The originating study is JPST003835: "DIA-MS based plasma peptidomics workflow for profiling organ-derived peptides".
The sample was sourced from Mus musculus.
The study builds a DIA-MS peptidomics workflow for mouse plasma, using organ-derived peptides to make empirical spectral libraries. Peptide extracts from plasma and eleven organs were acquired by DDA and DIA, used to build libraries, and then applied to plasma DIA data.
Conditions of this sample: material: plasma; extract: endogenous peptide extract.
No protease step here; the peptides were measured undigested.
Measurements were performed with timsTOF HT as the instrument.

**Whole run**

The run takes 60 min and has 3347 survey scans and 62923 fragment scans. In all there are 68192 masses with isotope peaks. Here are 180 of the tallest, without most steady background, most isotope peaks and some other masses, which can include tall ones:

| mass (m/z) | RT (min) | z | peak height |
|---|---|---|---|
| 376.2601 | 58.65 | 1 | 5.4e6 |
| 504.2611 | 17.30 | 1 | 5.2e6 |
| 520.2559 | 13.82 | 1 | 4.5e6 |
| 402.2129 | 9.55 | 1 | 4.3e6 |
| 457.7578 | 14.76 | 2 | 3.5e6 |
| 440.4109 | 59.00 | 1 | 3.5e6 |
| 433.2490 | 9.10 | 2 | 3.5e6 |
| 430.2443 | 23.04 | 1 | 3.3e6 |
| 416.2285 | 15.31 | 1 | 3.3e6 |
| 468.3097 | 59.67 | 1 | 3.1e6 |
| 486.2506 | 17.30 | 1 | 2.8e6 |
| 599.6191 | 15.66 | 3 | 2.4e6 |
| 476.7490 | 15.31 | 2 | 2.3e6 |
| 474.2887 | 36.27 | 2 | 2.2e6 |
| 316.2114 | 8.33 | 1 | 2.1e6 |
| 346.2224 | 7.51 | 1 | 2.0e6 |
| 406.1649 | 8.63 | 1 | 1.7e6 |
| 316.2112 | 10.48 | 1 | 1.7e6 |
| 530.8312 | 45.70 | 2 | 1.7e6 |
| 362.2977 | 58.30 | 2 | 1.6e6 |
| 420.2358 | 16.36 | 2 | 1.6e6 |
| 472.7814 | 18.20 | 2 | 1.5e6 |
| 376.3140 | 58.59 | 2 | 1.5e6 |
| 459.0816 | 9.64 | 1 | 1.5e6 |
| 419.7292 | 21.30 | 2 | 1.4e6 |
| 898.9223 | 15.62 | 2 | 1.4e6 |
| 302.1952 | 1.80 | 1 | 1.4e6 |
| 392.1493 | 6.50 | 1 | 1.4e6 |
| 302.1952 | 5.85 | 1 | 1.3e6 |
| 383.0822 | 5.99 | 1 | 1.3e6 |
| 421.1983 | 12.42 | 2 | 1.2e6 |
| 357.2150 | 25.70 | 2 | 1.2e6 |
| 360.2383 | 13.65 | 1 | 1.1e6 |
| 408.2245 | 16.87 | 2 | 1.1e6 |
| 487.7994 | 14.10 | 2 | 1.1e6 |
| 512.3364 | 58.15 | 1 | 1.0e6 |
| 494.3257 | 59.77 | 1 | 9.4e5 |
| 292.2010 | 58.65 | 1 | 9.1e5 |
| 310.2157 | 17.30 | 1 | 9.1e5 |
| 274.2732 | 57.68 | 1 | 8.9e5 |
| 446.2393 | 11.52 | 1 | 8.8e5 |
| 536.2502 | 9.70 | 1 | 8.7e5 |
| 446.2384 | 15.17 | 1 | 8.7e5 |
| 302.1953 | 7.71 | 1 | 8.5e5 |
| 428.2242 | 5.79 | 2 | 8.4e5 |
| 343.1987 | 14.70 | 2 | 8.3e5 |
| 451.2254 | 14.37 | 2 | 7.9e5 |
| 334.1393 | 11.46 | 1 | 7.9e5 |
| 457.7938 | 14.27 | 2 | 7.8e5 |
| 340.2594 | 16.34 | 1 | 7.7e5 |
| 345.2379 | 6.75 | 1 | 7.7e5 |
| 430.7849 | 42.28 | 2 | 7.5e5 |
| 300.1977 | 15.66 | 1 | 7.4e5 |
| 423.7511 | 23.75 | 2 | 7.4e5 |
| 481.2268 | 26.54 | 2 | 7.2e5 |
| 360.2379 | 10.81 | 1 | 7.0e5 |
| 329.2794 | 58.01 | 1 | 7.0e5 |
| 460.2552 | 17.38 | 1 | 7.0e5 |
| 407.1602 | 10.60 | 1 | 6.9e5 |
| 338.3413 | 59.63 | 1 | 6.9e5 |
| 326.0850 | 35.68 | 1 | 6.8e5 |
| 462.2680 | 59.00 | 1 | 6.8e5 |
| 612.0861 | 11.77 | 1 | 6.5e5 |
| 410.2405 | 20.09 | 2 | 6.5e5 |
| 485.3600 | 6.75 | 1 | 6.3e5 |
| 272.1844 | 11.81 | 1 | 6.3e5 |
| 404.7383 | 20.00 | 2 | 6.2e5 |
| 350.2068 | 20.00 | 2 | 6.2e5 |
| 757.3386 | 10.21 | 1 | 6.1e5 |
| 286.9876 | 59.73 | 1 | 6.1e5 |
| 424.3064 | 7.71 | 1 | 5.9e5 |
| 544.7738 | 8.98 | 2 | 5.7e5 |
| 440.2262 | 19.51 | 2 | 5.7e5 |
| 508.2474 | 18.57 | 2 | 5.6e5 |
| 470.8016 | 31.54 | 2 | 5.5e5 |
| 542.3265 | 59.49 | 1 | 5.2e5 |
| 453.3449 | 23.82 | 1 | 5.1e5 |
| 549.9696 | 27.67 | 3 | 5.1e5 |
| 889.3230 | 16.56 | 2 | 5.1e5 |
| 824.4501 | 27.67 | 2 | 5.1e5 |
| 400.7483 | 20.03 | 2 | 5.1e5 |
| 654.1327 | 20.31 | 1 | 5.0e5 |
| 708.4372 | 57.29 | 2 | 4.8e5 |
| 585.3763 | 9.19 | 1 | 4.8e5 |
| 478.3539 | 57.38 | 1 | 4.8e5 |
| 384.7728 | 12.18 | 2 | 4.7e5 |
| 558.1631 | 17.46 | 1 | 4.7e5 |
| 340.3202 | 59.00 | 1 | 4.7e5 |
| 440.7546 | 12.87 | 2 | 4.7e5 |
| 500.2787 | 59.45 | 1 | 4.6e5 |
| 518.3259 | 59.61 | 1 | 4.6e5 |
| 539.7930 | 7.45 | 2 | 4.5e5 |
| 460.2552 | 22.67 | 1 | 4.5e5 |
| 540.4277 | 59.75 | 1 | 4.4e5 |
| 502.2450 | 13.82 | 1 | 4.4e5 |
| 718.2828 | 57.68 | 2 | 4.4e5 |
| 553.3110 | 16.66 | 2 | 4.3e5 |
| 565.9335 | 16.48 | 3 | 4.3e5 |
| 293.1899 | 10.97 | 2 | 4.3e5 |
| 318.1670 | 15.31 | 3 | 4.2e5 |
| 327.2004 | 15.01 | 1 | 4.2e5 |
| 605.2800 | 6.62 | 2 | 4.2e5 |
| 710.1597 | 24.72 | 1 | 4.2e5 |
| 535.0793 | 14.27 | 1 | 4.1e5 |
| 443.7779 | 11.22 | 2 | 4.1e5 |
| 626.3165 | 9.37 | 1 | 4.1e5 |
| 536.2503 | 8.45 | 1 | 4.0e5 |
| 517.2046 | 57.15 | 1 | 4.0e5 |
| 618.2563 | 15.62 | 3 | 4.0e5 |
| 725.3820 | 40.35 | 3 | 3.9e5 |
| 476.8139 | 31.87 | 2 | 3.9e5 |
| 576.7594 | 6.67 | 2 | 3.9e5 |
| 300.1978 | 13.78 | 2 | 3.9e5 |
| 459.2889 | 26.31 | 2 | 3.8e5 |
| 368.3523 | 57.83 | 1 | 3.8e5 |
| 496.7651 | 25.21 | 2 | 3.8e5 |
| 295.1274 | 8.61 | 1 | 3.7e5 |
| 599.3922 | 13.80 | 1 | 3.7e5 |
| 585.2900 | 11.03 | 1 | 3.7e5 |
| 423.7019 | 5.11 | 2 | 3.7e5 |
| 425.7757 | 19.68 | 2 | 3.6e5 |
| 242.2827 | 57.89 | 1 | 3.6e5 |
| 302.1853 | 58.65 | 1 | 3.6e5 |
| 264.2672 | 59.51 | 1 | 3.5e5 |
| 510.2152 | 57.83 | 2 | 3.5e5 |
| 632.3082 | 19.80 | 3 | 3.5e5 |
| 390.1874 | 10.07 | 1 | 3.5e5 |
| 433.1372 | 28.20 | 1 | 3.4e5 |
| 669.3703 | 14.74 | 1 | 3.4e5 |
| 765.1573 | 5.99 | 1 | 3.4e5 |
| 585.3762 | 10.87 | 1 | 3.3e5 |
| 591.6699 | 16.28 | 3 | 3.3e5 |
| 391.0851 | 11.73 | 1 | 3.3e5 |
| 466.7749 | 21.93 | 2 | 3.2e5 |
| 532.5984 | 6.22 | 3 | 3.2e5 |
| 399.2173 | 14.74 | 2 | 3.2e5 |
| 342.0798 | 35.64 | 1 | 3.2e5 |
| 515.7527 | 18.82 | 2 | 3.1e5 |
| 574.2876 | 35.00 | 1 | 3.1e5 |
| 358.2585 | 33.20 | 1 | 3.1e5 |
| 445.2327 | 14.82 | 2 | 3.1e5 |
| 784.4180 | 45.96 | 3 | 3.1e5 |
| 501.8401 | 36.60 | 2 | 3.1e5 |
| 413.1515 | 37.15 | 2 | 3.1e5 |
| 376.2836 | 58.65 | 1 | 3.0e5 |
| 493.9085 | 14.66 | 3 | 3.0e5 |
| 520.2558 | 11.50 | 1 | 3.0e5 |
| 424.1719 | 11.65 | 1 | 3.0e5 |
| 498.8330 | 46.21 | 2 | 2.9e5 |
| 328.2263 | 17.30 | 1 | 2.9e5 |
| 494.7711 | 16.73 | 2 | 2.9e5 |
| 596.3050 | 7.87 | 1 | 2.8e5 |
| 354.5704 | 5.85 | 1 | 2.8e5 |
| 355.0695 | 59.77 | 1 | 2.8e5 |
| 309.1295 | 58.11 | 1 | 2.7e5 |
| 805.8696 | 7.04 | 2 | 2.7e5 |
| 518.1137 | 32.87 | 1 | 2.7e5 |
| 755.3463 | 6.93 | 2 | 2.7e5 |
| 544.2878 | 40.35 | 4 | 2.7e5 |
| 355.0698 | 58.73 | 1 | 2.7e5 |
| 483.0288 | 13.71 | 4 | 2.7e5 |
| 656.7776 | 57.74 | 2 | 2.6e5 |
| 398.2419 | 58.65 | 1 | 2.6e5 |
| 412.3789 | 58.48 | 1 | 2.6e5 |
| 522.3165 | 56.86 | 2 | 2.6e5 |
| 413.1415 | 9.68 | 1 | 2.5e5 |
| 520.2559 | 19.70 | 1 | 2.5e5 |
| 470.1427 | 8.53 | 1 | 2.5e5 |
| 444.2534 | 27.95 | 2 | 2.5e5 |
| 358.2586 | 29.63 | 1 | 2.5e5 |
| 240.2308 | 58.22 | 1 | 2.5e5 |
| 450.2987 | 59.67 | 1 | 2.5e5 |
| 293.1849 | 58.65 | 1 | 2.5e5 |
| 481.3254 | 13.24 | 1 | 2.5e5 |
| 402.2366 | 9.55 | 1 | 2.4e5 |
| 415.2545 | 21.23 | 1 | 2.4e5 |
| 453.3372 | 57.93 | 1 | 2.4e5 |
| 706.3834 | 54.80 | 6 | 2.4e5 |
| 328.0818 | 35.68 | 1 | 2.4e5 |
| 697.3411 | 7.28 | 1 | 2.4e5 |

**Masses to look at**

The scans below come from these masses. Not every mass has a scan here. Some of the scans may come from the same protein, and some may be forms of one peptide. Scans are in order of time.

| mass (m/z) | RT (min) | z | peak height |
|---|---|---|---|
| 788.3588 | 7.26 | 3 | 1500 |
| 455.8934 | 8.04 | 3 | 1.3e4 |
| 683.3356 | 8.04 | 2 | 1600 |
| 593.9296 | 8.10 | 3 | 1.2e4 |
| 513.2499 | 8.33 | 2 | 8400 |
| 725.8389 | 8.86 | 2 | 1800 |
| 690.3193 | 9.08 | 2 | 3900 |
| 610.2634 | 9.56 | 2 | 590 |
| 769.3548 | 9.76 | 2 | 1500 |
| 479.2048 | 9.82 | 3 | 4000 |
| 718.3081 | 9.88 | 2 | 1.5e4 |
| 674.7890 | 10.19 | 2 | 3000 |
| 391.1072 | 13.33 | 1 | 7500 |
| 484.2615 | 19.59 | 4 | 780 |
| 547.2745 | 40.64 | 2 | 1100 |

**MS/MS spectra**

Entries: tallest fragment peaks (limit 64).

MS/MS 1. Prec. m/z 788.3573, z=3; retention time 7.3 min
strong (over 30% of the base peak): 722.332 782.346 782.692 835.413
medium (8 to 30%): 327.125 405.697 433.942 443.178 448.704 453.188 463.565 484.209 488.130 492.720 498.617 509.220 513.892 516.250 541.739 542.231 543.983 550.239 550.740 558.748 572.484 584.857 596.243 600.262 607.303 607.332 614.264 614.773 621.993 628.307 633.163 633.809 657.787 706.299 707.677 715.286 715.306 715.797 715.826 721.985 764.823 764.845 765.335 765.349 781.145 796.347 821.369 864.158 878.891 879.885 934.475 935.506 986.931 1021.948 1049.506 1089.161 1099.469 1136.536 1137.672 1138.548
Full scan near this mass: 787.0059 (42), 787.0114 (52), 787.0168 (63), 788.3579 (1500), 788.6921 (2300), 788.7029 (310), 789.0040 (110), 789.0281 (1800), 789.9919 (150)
Sequence: HSKESQESADQSDVIDSQASSK
Match confidence: highly likely
Protein: Osteopontin (Spp1, P10923)
Assignments: 484.209 is b9-NH3^2+, 492.720 is b9^2+, 516.250 is y10-H2O^2+, 550.239 is b10^2+, 550.740 is b10^2+ isotope, 607.303 is y6, 614.264 is b11^2+, 657.787 is b12^2+, 706.299 is b13-H2O^2+, 715.286 is b13^2+, 722.332 is y7, 764.823 is b14^2+, 782.346 is precursor-H2O^3+, 782.692 is precursor-NH3^3+, 821.369 is b15^2+, 835.413 is y8, 878.891 is b16^2+, 934.475 is y9, 1021.948 is b19^2+, 1049.506 is y10, 1099.469 is b10, 1136.536 is y11

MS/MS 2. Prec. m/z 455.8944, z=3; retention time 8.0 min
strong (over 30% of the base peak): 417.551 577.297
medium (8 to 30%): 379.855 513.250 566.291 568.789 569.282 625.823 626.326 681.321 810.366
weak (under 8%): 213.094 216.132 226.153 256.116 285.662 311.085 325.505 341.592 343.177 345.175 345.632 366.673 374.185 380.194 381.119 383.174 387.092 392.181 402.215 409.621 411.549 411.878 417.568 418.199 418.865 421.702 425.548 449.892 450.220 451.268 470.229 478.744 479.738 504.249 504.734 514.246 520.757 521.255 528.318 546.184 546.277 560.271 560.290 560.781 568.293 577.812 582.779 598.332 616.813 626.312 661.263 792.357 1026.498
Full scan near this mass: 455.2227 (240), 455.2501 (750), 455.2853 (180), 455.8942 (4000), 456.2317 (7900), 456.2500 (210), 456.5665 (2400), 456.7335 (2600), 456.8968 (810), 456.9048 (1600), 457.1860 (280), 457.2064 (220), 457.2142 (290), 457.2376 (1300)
Sequence: DPKSKEDDRYL
Match confidence: almost certain
Protein: Osteopontin (Spp1, P10923)
Assignments: 343.177 is b6^2+, 345.175 is int SKE, 392.181 is b7-NH3^2+, 417.551 is y10^3+, 449.892 is precursor-H2O^3+, 450.220 is precursor-NH3^3+, 451.268 is y3, 504.249 is y8-H2O^2+, 504.734 is y8-NH3^2+, 513.250 is y8^2+, 566.291 is y4, 568.293 is y9-H2O^2+, 568.789 is y9-NH3^2+, 577.297 is y9^2+, 616.813 is y10-H2O^2+, 625.823 is y10^2+, 681.321 is y5, 792.357 is y6-H2O, 810.366 is y6

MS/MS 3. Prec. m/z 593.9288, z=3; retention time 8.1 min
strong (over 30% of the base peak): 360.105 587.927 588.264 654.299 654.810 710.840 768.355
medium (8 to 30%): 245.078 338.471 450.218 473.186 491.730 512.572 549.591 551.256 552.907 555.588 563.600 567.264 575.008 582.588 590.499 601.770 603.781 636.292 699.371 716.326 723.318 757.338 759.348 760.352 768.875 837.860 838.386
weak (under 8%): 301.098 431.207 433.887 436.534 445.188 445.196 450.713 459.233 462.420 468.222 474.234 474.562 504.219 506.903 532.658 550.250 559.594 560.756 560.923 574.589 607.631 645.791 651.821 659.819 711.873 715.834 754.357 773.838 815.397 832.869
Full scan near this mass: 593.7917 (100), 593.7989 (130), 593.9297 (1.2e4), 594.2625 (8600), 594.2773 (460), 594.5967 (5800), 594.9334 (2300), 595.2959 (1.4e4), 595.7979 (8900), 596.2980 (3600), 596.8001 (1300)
Sequence: DEDLTSHMKSGESKES
Match confidence: almost certain
Protein: Osteopontin (Spp1, P10923)
Assignments: 245.078 is b2, 360.105 is b3, 445.196 is a4, 450.218 is y4, 473.186 is b4, 474.234 is y13^3+, 491.730 is y9^2+, 512.572 is y14^3+, 551.256 is y10-H2O^2+, 555.588 is y15^3+, 587.927 is precursor-H2O^3+, 588.264 is precursor-NH3^3+, 603.781 is y11^2+, 636.292 is y6, 645.791 is y12-NH3^2+, 654.299 is y12^2+, 710.840 is y13^2+, 723.318 is y7, 759.348 is y14-H2O^2+, 768.355 is y14^2+, 832.869 is y15^2+, 837.860 is b15^2+

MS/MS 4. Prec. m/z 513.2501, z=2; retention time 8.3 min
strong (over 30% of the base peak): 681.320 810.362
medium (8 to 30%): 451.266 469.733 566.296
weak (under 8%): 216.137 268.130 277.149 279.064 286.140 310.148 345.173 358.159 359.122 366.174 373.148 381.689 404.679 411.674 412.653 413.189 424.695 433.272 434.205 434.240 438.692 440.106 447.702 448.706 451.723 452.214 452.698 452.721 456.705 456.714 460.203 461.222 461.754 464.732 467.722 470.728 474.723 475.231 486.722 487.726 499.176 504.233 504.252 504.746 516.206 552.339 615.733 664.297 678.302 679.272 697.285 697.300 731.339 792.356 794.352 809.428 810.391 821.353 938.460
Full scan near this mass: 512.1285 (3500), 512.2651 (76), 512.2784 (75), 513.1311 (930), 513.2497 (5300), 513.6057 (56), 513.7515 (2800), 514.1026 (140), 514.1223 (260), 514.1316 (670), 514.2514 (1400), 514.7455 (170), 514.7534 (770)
Relative to scan 2, this peptide measures about 340.18 Da lighter. Shared peaks include scan 2's y3, y4, y5 and y6.
Sequence: SKEDDRYL
Match confidence: almost certain
Protein: Osteopontin (Spp1, P10923)
Assignments: 216.137 is b2, 345.173 is b3, 366.174 is b6^2+, 434.240 is y3-NH3, 438.692 is b7-H2O^2+, 447.702 is b7^2+, 451.266 is y3, 460.203 is b4, 461.222 is y7-NH3^2+, 469.733 is y7^2+, 504.252 is precursor-H2O^2+, 516.206 is int EDDR, 566.296 is y4, 664.297 is y5-NH3, 681.320 is y5, 731.339 is b6, 792.356 is y6-H2O, 810.362 is y6, 938.460 is y7

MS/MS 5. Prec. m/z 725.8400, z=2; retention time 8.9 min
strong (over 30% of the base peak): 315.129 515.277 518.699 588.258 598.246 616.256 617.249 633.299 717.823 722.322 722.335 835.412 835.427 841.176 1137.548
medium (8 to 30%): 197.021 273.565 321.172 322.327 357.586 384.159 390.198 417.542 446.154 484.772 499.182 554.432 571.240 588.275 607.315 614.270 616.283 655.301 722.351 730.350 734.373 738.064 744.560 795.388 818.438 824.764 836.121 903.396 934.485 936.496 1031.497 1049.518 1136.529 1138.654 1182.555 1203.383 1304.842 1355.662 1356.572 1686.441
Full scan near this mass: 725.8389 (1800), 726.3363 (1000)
Against scan 1, this peptide measures about 912.38 Da lighter. Recurring here: that scan's y6, y7, y8, y9, y10 and y11.
Sequence: ADQSDVIDSQASSK
Match confidence: almost certain
Protein: Osteopontin (Spp1, P10923)
Assignments: 315.129 is b3, 321.172 is y3, 384.159 is b4-H2O, 446.154 is int DQSD, 499.182 is b5-H2O, 588.258 is a6, 598.246 is b6-H2O, 607.315 is y6, 616.256 is b6, 722.335 is y7, 835.412 is y8, 934.485 is y9, 1031.497 is y10-H2O, 1049.518 is y10, 1136.529 is y11

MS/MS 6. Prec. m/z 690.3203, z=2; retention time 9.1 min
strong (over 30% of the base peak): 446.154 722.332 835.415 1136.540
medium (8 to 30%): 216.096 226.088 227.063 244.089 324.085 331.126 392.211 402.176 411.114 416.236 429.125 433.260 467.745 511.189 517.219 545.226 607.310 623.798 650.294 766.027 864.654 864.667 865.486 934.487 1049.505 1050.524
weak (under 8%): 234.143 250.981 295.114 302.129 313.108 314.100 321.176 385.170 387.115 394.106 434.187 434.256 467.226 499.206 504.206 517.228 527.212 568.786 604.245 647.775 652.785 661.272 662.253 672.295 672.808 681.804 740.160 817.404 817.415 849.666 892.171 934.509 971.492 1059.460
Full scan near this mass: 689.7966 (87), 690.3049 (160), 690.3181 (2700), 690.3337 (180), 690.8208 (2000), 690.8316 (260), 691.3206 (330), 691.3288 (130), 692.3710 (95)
Compared with scan 5, this peptide measures about 71.04 Da lighter. Shared peaks include scan 5's y3, y6, y7, y8, y9, y10 and y11. Moved by the same mass: scan 5's b3 to 244.089 (b2 here), b6 to 545.226 (b5 here).
Sequence: DQSDVIDSQASSK
Match confidence: almost certain
Protein: Osteopontin (Spp1, P10923)
Assignments: 216.096 is a2, 227.063 is b2-NH3, 234.143 is y2, 244.089 is b2, 313.108 is b3-H2O, 314.100 is b3-NH3, 321.176 is y3, 331.126 is b3, 392.211 is y4, 429.125 is b4-NH3, 446.154 is b4, 467.745 is y9^2+, 517.228 is a5, 527.212 is b5-H2O, 545.226 is b5, 568.786 is y11^2+, 607.310 is y6, 623.798 is y12-H2O^2+, 681.804 is precursor-NH3^2+, 722.332 is y7, 817.404 is y8-H2O, 835.415 is y8, 934.487 is y9, 1049.505 is y10, 1059.460 is b10, 1136.540 is y11

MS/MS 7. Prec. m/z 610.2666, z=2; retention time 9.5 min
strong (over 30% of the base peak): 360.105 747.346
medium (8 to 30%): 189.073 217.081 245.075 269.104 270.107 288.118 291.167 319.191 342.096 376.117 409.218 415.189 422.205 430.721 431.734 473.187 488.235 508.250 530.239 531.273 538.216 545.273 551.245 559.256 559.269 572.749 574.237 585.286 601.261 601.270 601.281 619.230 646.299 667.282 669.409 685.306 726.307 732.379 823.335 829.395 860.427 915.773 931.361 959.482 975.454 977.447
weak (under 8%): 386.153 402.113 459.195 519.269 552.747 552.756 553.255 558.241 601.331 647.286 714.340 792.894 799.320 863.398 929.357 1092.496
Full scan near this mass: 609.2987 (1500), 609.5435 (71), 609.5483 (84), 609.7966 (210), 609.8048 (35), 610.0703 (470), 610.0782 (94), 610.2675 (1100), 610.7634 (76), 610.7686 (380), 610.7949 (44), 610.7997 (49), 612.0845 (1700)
Relative to scan 3, this peptide measures about 560.25 Da lighter. The peaks in common include that scan's b2, b3 and b4. Shifted by that mass, divided by the ion's charge: scan 3's y13^2+ to 430.721 (y8^2+ here), y14^2+ to 488.235 (y9^2+ here), y15^2+ to 552.756 (y10^2+ here).
Sequence: DEDLTSHMKSG
Match confidence: almost certain
Protein: Osteopontin (Spp1, P10923)
Assignments: 217.081 is a2, 245.075 is b2, 291.167 is y3, 342.096 is b3-H2O, 360.105 is b3, 422.205 is y4, 430.721 is y8^2+, 473.187 is b4, 488.235 is y9^2+, 552.756 is y10^2+, 553.255 is y10^2+ isotope, 559.269 is y5, 572.749 is b10^2+, 574.237 is b5, 601.261 is precursor-H2O^2+, 646.299 is y6, 747.346 is y7, 860.427 is y8, 929.357 is b8, 975.454 is y9

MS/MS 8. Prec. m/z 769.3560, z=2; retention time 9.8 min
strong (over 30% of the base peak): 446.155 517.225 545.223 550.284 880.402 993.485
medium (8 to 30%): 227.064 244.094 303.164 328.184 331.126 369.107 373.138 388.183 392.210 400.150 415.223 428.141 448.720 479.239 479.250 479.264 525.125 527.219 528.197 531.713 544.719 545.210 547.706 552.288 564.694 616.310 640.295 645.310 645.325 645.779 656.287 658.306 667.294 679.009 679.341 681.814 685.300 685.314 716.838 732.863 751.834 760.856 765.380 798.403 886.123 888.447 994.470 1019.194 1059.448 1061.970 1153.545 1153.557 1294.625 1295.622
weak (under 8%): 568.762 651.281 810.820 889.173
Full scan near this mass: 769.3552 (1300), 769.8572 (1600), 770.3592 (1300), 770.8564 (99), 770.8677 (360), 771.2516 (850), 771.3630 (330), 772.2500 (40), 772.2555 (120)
Relative to scan 6, the neutral mass is about 158.07 Da heavier. The peaks in common include scan 6's b2, b3, b4, b5 and b10. Moved by the same mass: scan 6's y2 to 392.210 (y4 here), y3 to 479.250 (y5 here), y4 to 550.284 (y6 here), y6 to 765.380 (y8 here), y7 to 880.402 (y9 here).
Sequence: DQSDVIDSQASSKAS
Match confidence: almost certain
Protein: Osteopontin (Spp1, P10923)
Assignments: 227.064 is b2-NH3, 244.094 is b2, 331.126 is b3, 392.210 is y4, 415.223 is int SDVI, 428.141 is b4-H2O, 446.155 is b4, 479.250 is y5, 517.225 is a5, 527.219 is b5-H2O, 528.197 is b5-NH3, 545.223 is b5, 550.284 is y6, 640.295 is b6-H2O, 658.306 is b6, 716.838 is b14^2+, 765.380 is y8, 880.402 is y9, 993.485 is y10, 1059.448 is b10, 1294.625 is y13

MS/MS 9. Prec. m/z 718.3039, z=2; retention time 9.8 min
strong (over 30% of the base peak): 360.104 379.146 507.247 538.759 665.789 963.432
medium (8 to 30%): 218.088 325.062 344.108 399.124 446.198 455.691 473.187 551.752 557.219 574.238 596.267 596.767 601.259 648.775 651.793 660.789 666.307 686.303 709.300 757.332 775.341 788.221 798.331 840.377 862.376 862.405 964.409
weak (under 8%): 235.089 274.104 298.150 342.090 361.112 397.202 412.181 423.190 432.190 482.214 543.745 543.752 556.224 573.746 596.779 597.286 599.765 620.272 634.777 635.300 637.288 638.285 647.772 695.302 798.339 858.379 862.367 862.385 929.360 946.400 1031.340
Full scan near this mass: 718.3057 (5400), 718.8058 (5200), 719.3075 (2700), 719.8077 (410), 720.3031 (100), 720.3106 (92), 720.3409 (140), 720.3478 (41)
Relative to scan 7, the neutral mass is about 216.07 Da heavier. Shared peaks include scan 7's b3, b4, b5 and b8. Moved by the same mass: that scan's y3 to 507.247 (y5 here), y4 to 638.285 (y6 here), y5 to 775.341 (y7 here), y6 to 862.376 (y8 here), y7 to 963.432 (y9 here).
Sequence: DEDLTSHMKSGES
Match confidence: almost certain
Protein: Osteopontin (Spp1, P10923)
Assignments: 235.089 is y2, 274.104 is y3-H2O, 342.090 is b3-H2O, 360.104 is b3, 379.146 is y4, 397.202 is int HMK, 473.187 is b4, 482.214 is y9^2+, 507.247 is y5, 538.759 is y10^2+, 556.224 is b5-H2O, 574.238 is b5, 596.267 is y11^2+, 596.767 is y11^2+ isotope, 601.259 is b11^2+, 620.272 is y6-H2O, 638.285 is y6, 651.793 is y12-H2O^2+, 660.789 is y12^2+, 665.789 is b12^2+, 709.300 is precursor-H2O^2+, 757.332 is y7-H2O, 775.341 is y7, 798.331 is b7, 862.376 is y8, 929.360 is b8, 946.400 is y9-NH3, 963.432 is y9

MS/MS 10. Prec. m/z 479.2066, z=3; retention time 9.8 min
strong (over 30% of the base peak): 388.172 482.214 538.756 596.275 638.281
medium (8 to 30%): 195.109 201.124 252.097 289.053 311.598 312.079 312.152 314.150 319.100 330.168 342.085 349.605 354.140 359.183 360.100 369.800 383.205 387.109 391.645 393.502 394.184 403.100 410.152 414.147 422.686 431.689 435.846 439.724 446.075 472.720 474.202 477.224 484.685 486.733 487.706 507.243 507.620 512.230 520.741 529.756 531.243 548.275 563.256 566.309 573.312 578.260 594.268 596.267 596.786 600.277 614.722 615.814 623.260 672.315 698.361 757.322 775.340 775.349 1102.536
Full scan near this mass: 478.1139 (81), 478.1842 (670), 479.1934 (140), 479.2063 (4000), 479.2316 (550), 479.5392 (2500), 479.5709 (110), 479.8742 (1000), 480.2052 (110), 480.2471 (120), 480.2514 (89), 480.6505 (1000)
The same neutral mass as scan 9, at another charge and at about the same time. The peaks in common include that scan's b3, y5, y6, y7, y9^2+, y10^2+ and y11^2+.
Sequence: DEDLTSHMKSGES
Match confidence: almost certain
Protein: Osteopontin (Spp1, P10923)
Assignments: 330.168 is int DLT, 360.100 is b3, 388.172 is y7^2+, 422.686 is y8-H2O^2+, 431.689 is y8^2+, 482.214 is y9^2+, 507.243 is y5, 529.756 is y10-H2O^2+, 538.756 is y10^2+, 596.267 is y11^2+, 638.281 is y6, 757.322 is y7-H2O, 775.340 is y7

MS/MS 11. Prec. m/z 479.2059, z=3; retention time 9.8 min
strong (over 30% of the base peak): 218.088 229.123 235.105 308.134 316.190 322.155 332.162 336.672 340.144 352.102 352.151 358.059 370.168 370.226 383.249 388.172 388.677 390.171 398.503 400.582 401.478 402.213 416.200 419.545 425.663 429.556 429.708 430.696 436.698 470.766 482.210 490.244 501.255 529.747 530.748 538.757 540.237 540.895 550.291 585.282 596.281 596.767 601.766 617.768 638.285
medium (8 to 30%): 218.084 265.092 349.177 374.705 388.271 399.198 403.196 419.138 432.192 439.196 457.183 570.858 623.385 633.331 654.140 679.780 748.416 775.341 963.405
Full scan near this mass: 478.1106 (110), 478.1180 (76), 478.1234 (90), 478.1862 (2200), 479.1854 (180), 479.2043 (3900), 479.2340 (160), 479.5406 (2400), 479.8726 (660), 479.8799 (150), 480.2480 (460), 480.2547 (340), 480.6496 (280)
Same precursor as scan 10 and at about the same time. The peaks in common include that scan's y6, y7, y7^2+, y9^2+, y10^2+ and y11^2+.
Sequence: DEDLTSHMKSGES
Match confidence: highly likely
Protein: Osteopontin (Spp1, P10923)
Assignments: 388.172 is y7^2+, 482.210 is y9^2+, 529.747 is y10-H2O^2+, 538.757 is y10^2+, 596.281 is y11^2+, 638.285 is y6, 775.341 is y7, 963.405 is y9

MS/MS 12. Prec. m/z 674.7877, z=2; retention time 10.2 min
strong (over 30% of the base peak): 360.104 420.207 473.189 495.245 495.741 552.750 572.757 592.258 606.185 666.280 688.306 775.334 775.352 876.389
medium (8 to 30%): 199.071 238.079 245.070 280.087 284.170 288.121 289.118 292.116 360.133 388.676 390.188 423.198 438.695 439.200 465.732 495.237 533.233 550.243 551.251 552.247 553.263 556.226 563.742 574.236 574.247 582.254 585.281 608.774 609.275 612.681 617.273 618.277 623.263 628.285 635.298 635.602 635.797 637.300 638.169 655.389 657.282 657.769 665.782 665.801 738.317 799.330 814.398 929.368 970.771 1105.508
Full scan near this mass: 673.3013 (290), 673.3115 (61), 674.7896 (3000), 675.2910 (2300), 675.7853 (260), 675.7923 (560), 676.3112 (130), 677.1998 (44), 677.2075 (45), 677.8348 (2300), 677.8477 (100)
Against scan 9, this peptide measures about 87.03 Da lighter. Shared peaks include scan 9's b3, b4, b5 and b8. Shifted by that mass: scan 9's y4 to 292.116 (y3 here), y5 to 420.207 (y4 here), y6 to 551.251 (y5 here), y7 to 688.306 (y6 here), y8 to 775.334 (y7 here).
Sequence: DEDLTSHMKSGE
Match confidence: almost certain
Protein: Osteopontin (Spp1, P10923)
Assignments: 292.116 is y3, 360.104 is b3, 420.207 is y4, 438.695 is y8^2+, 439.200 is y8^2+ isotope, 473.189 is b4, 495.237 is y9^2+, 533.233 is y5-H2O, 551.251 is y5, 552.750 is y10^2+, 556.226 is b5-H2O, 563.742 is b10-H2O^2+, 572.757 is b10^2+, 574.236 is b5, 592.258 is b11-H2O^2+, 617.273 is y11^2+, 665.782 is precursor-H2O^2+, 666.280 is precursor-NH3^2+, 688.306 is y6, 775.334 is y7, 876.389 is y8, 929.368 is b8

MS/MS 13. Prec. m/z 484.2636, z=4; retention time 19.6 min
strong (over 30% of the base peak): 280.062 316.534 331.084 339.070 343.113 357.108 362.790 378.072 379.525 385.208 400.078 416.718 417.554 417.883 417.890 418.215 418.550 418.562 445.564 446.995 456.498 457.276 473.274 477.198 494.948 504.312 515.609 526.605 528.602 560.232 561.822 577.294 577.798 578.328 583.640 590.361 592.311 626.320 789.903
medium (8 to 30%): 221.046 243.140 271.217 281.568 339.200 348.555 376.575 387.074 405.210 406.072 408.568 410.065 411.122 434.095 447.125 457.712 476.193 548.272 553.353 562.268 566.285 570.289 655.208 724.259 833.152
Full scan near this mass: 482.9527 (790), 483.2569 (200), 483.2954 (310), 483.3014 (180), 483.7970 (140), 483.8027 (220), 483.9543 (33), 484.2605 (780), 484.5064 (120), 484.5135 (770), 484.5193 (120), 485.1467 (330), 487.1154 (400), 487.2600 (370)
Compared with scan 2, the neutral mass is about 568.36 Da heavier. Shared peaks include scan 2's y4, y9^2+ and y10^3+.
Sequence: DKLVLDPKSKEDDRYL
Match confidence: highly likely
Protein: Osteopontin (Spp1, P10923)
Assignments: 339.200 is b3-H2O, 417.554 is y10^3+, 526.605 is y13^3+, 548.272 is y4-H2O, 566.285 is y4, 577.294 is y9^2+, 577.798 is y9^2+ isotope

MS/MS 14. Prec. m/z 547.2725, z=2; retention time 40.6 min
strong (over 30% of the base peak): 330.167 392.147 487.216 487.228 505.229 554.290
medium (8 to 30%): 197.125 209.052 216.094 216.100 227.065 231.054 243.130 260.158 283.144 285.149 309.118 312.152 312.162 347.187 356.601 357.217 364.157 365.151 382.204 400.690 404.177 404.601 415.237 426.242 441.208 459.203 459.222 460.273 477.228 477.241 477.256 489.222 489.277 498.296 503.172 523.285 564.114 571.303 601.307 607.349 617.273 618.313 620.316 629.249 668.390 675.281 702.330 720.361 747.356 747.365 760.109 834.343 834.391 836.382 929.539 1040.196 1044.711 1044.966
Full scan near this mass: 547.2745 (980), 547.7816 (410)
Sequence: EDFLLESQL
Match confidence: almost certain
Protein: TRPM8 channel-associated factor 1 (Tcaf1, Q8BNE1)
Assignments: 227.065 is b2-H2O, 243.130 is y2-NH3, 260.158 is y2, 330.167 is y3-NH3, 347.187 is y3, 364.157 is a3, 392.147 is b3, 459.203 is y4-NH3, 487.216 is b4-H2O, 505.229 is b4, 571.303 is y5-H2O, 618.313 is b5, 747.356 is b6, 834.391 is b7

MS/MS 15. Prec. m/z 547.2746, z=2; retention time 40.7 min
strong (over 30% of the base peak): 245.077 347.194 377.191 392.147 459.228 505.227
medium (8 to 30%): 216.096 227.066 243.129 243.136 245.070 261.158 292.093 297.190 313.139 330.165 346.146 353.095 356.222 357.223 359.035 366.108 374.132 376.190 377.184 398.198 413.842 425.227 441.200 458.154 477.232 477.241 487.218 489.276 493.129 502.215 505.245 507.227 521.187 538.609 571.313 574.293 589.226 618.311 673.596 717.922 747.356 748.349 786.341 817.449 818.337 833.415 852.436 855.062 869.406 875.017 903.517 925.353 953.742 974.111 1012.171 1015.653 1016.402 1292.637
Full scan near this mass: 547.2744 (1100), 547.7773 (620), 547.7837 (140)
Same precursor as scan 14 and at about the same time. Recurring here: that scan's b3, b4, b5, b6 and y3.
Sequence: EDFLLESQL
Match confidence: almost certain
Protein: TRPM8 channel-associated factor 1 (Tcaf1, Q8BNE1)
Assignments: 227.066 is b2-H2O, 243.136 is y2-NH3, 245.077 is b2, 330.165 is y3-NH3, 347.194 is y3, 374.132 is b3-H2O, 376.190 is int DFL, 392.147 is b3, 477.232 is a4, 487.218 is b4-H2O, 505.227 is b4, 571.313 is y5-H2O, 618.311 is b5, 747.356 is b6

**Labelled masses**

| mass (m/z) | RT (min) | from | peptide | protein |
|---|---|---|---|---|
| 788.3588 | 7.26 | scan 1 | HSKESQESADQSDVIDSQASSK | Spp1 |
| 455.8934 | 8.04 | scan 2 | DPKSKEDDRYL | Spp1 |
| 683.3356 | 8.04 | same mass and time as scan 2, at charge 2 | DPKSKEDDRYL | Spp1 |
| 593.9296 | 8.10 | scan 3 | DEDLTSHMKSGESKES | Spp1 |
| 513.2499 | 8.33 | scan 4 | SKEDDRYL | Spp1 |
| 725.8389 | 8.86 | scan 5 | ADQSDVIDSQASSK | Spp1 |
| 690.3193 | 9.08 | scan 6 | DQSDVIDSQASSK | Spp1 |
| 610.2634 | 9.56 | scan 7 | DEDLTSHMKSG | Spp1 |
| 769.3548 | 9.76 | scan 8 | DQSDVIDSQASSKAS | Spp1 |
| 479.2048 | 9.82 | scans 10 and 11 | DEDLTSHMKSGES | Spp1 |
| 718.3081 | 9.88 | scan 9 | DEDLTSHMKSGES | Spp1 |
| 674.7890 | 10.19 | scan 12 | DEDLTSHMKSGE | Spp1 |
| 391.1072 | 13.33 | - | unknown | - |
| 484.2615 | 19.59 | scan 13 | DKLVLDPKSKEDDRYL | Spp1 |
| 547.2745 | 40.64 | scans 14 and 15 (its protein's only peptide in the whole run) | EDFLLESQL | Tcaf1 (rests on one peptide) |

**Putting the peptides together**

- Scans 1, 2, 3, 4, 5, 6, 7, 8, 9, 10, 11, 12 and 13: 11 peptides of Osteopontin (Spp1, P10923). These scans cover residues 171-186, 227-250 and 263-278 of its 294 residues.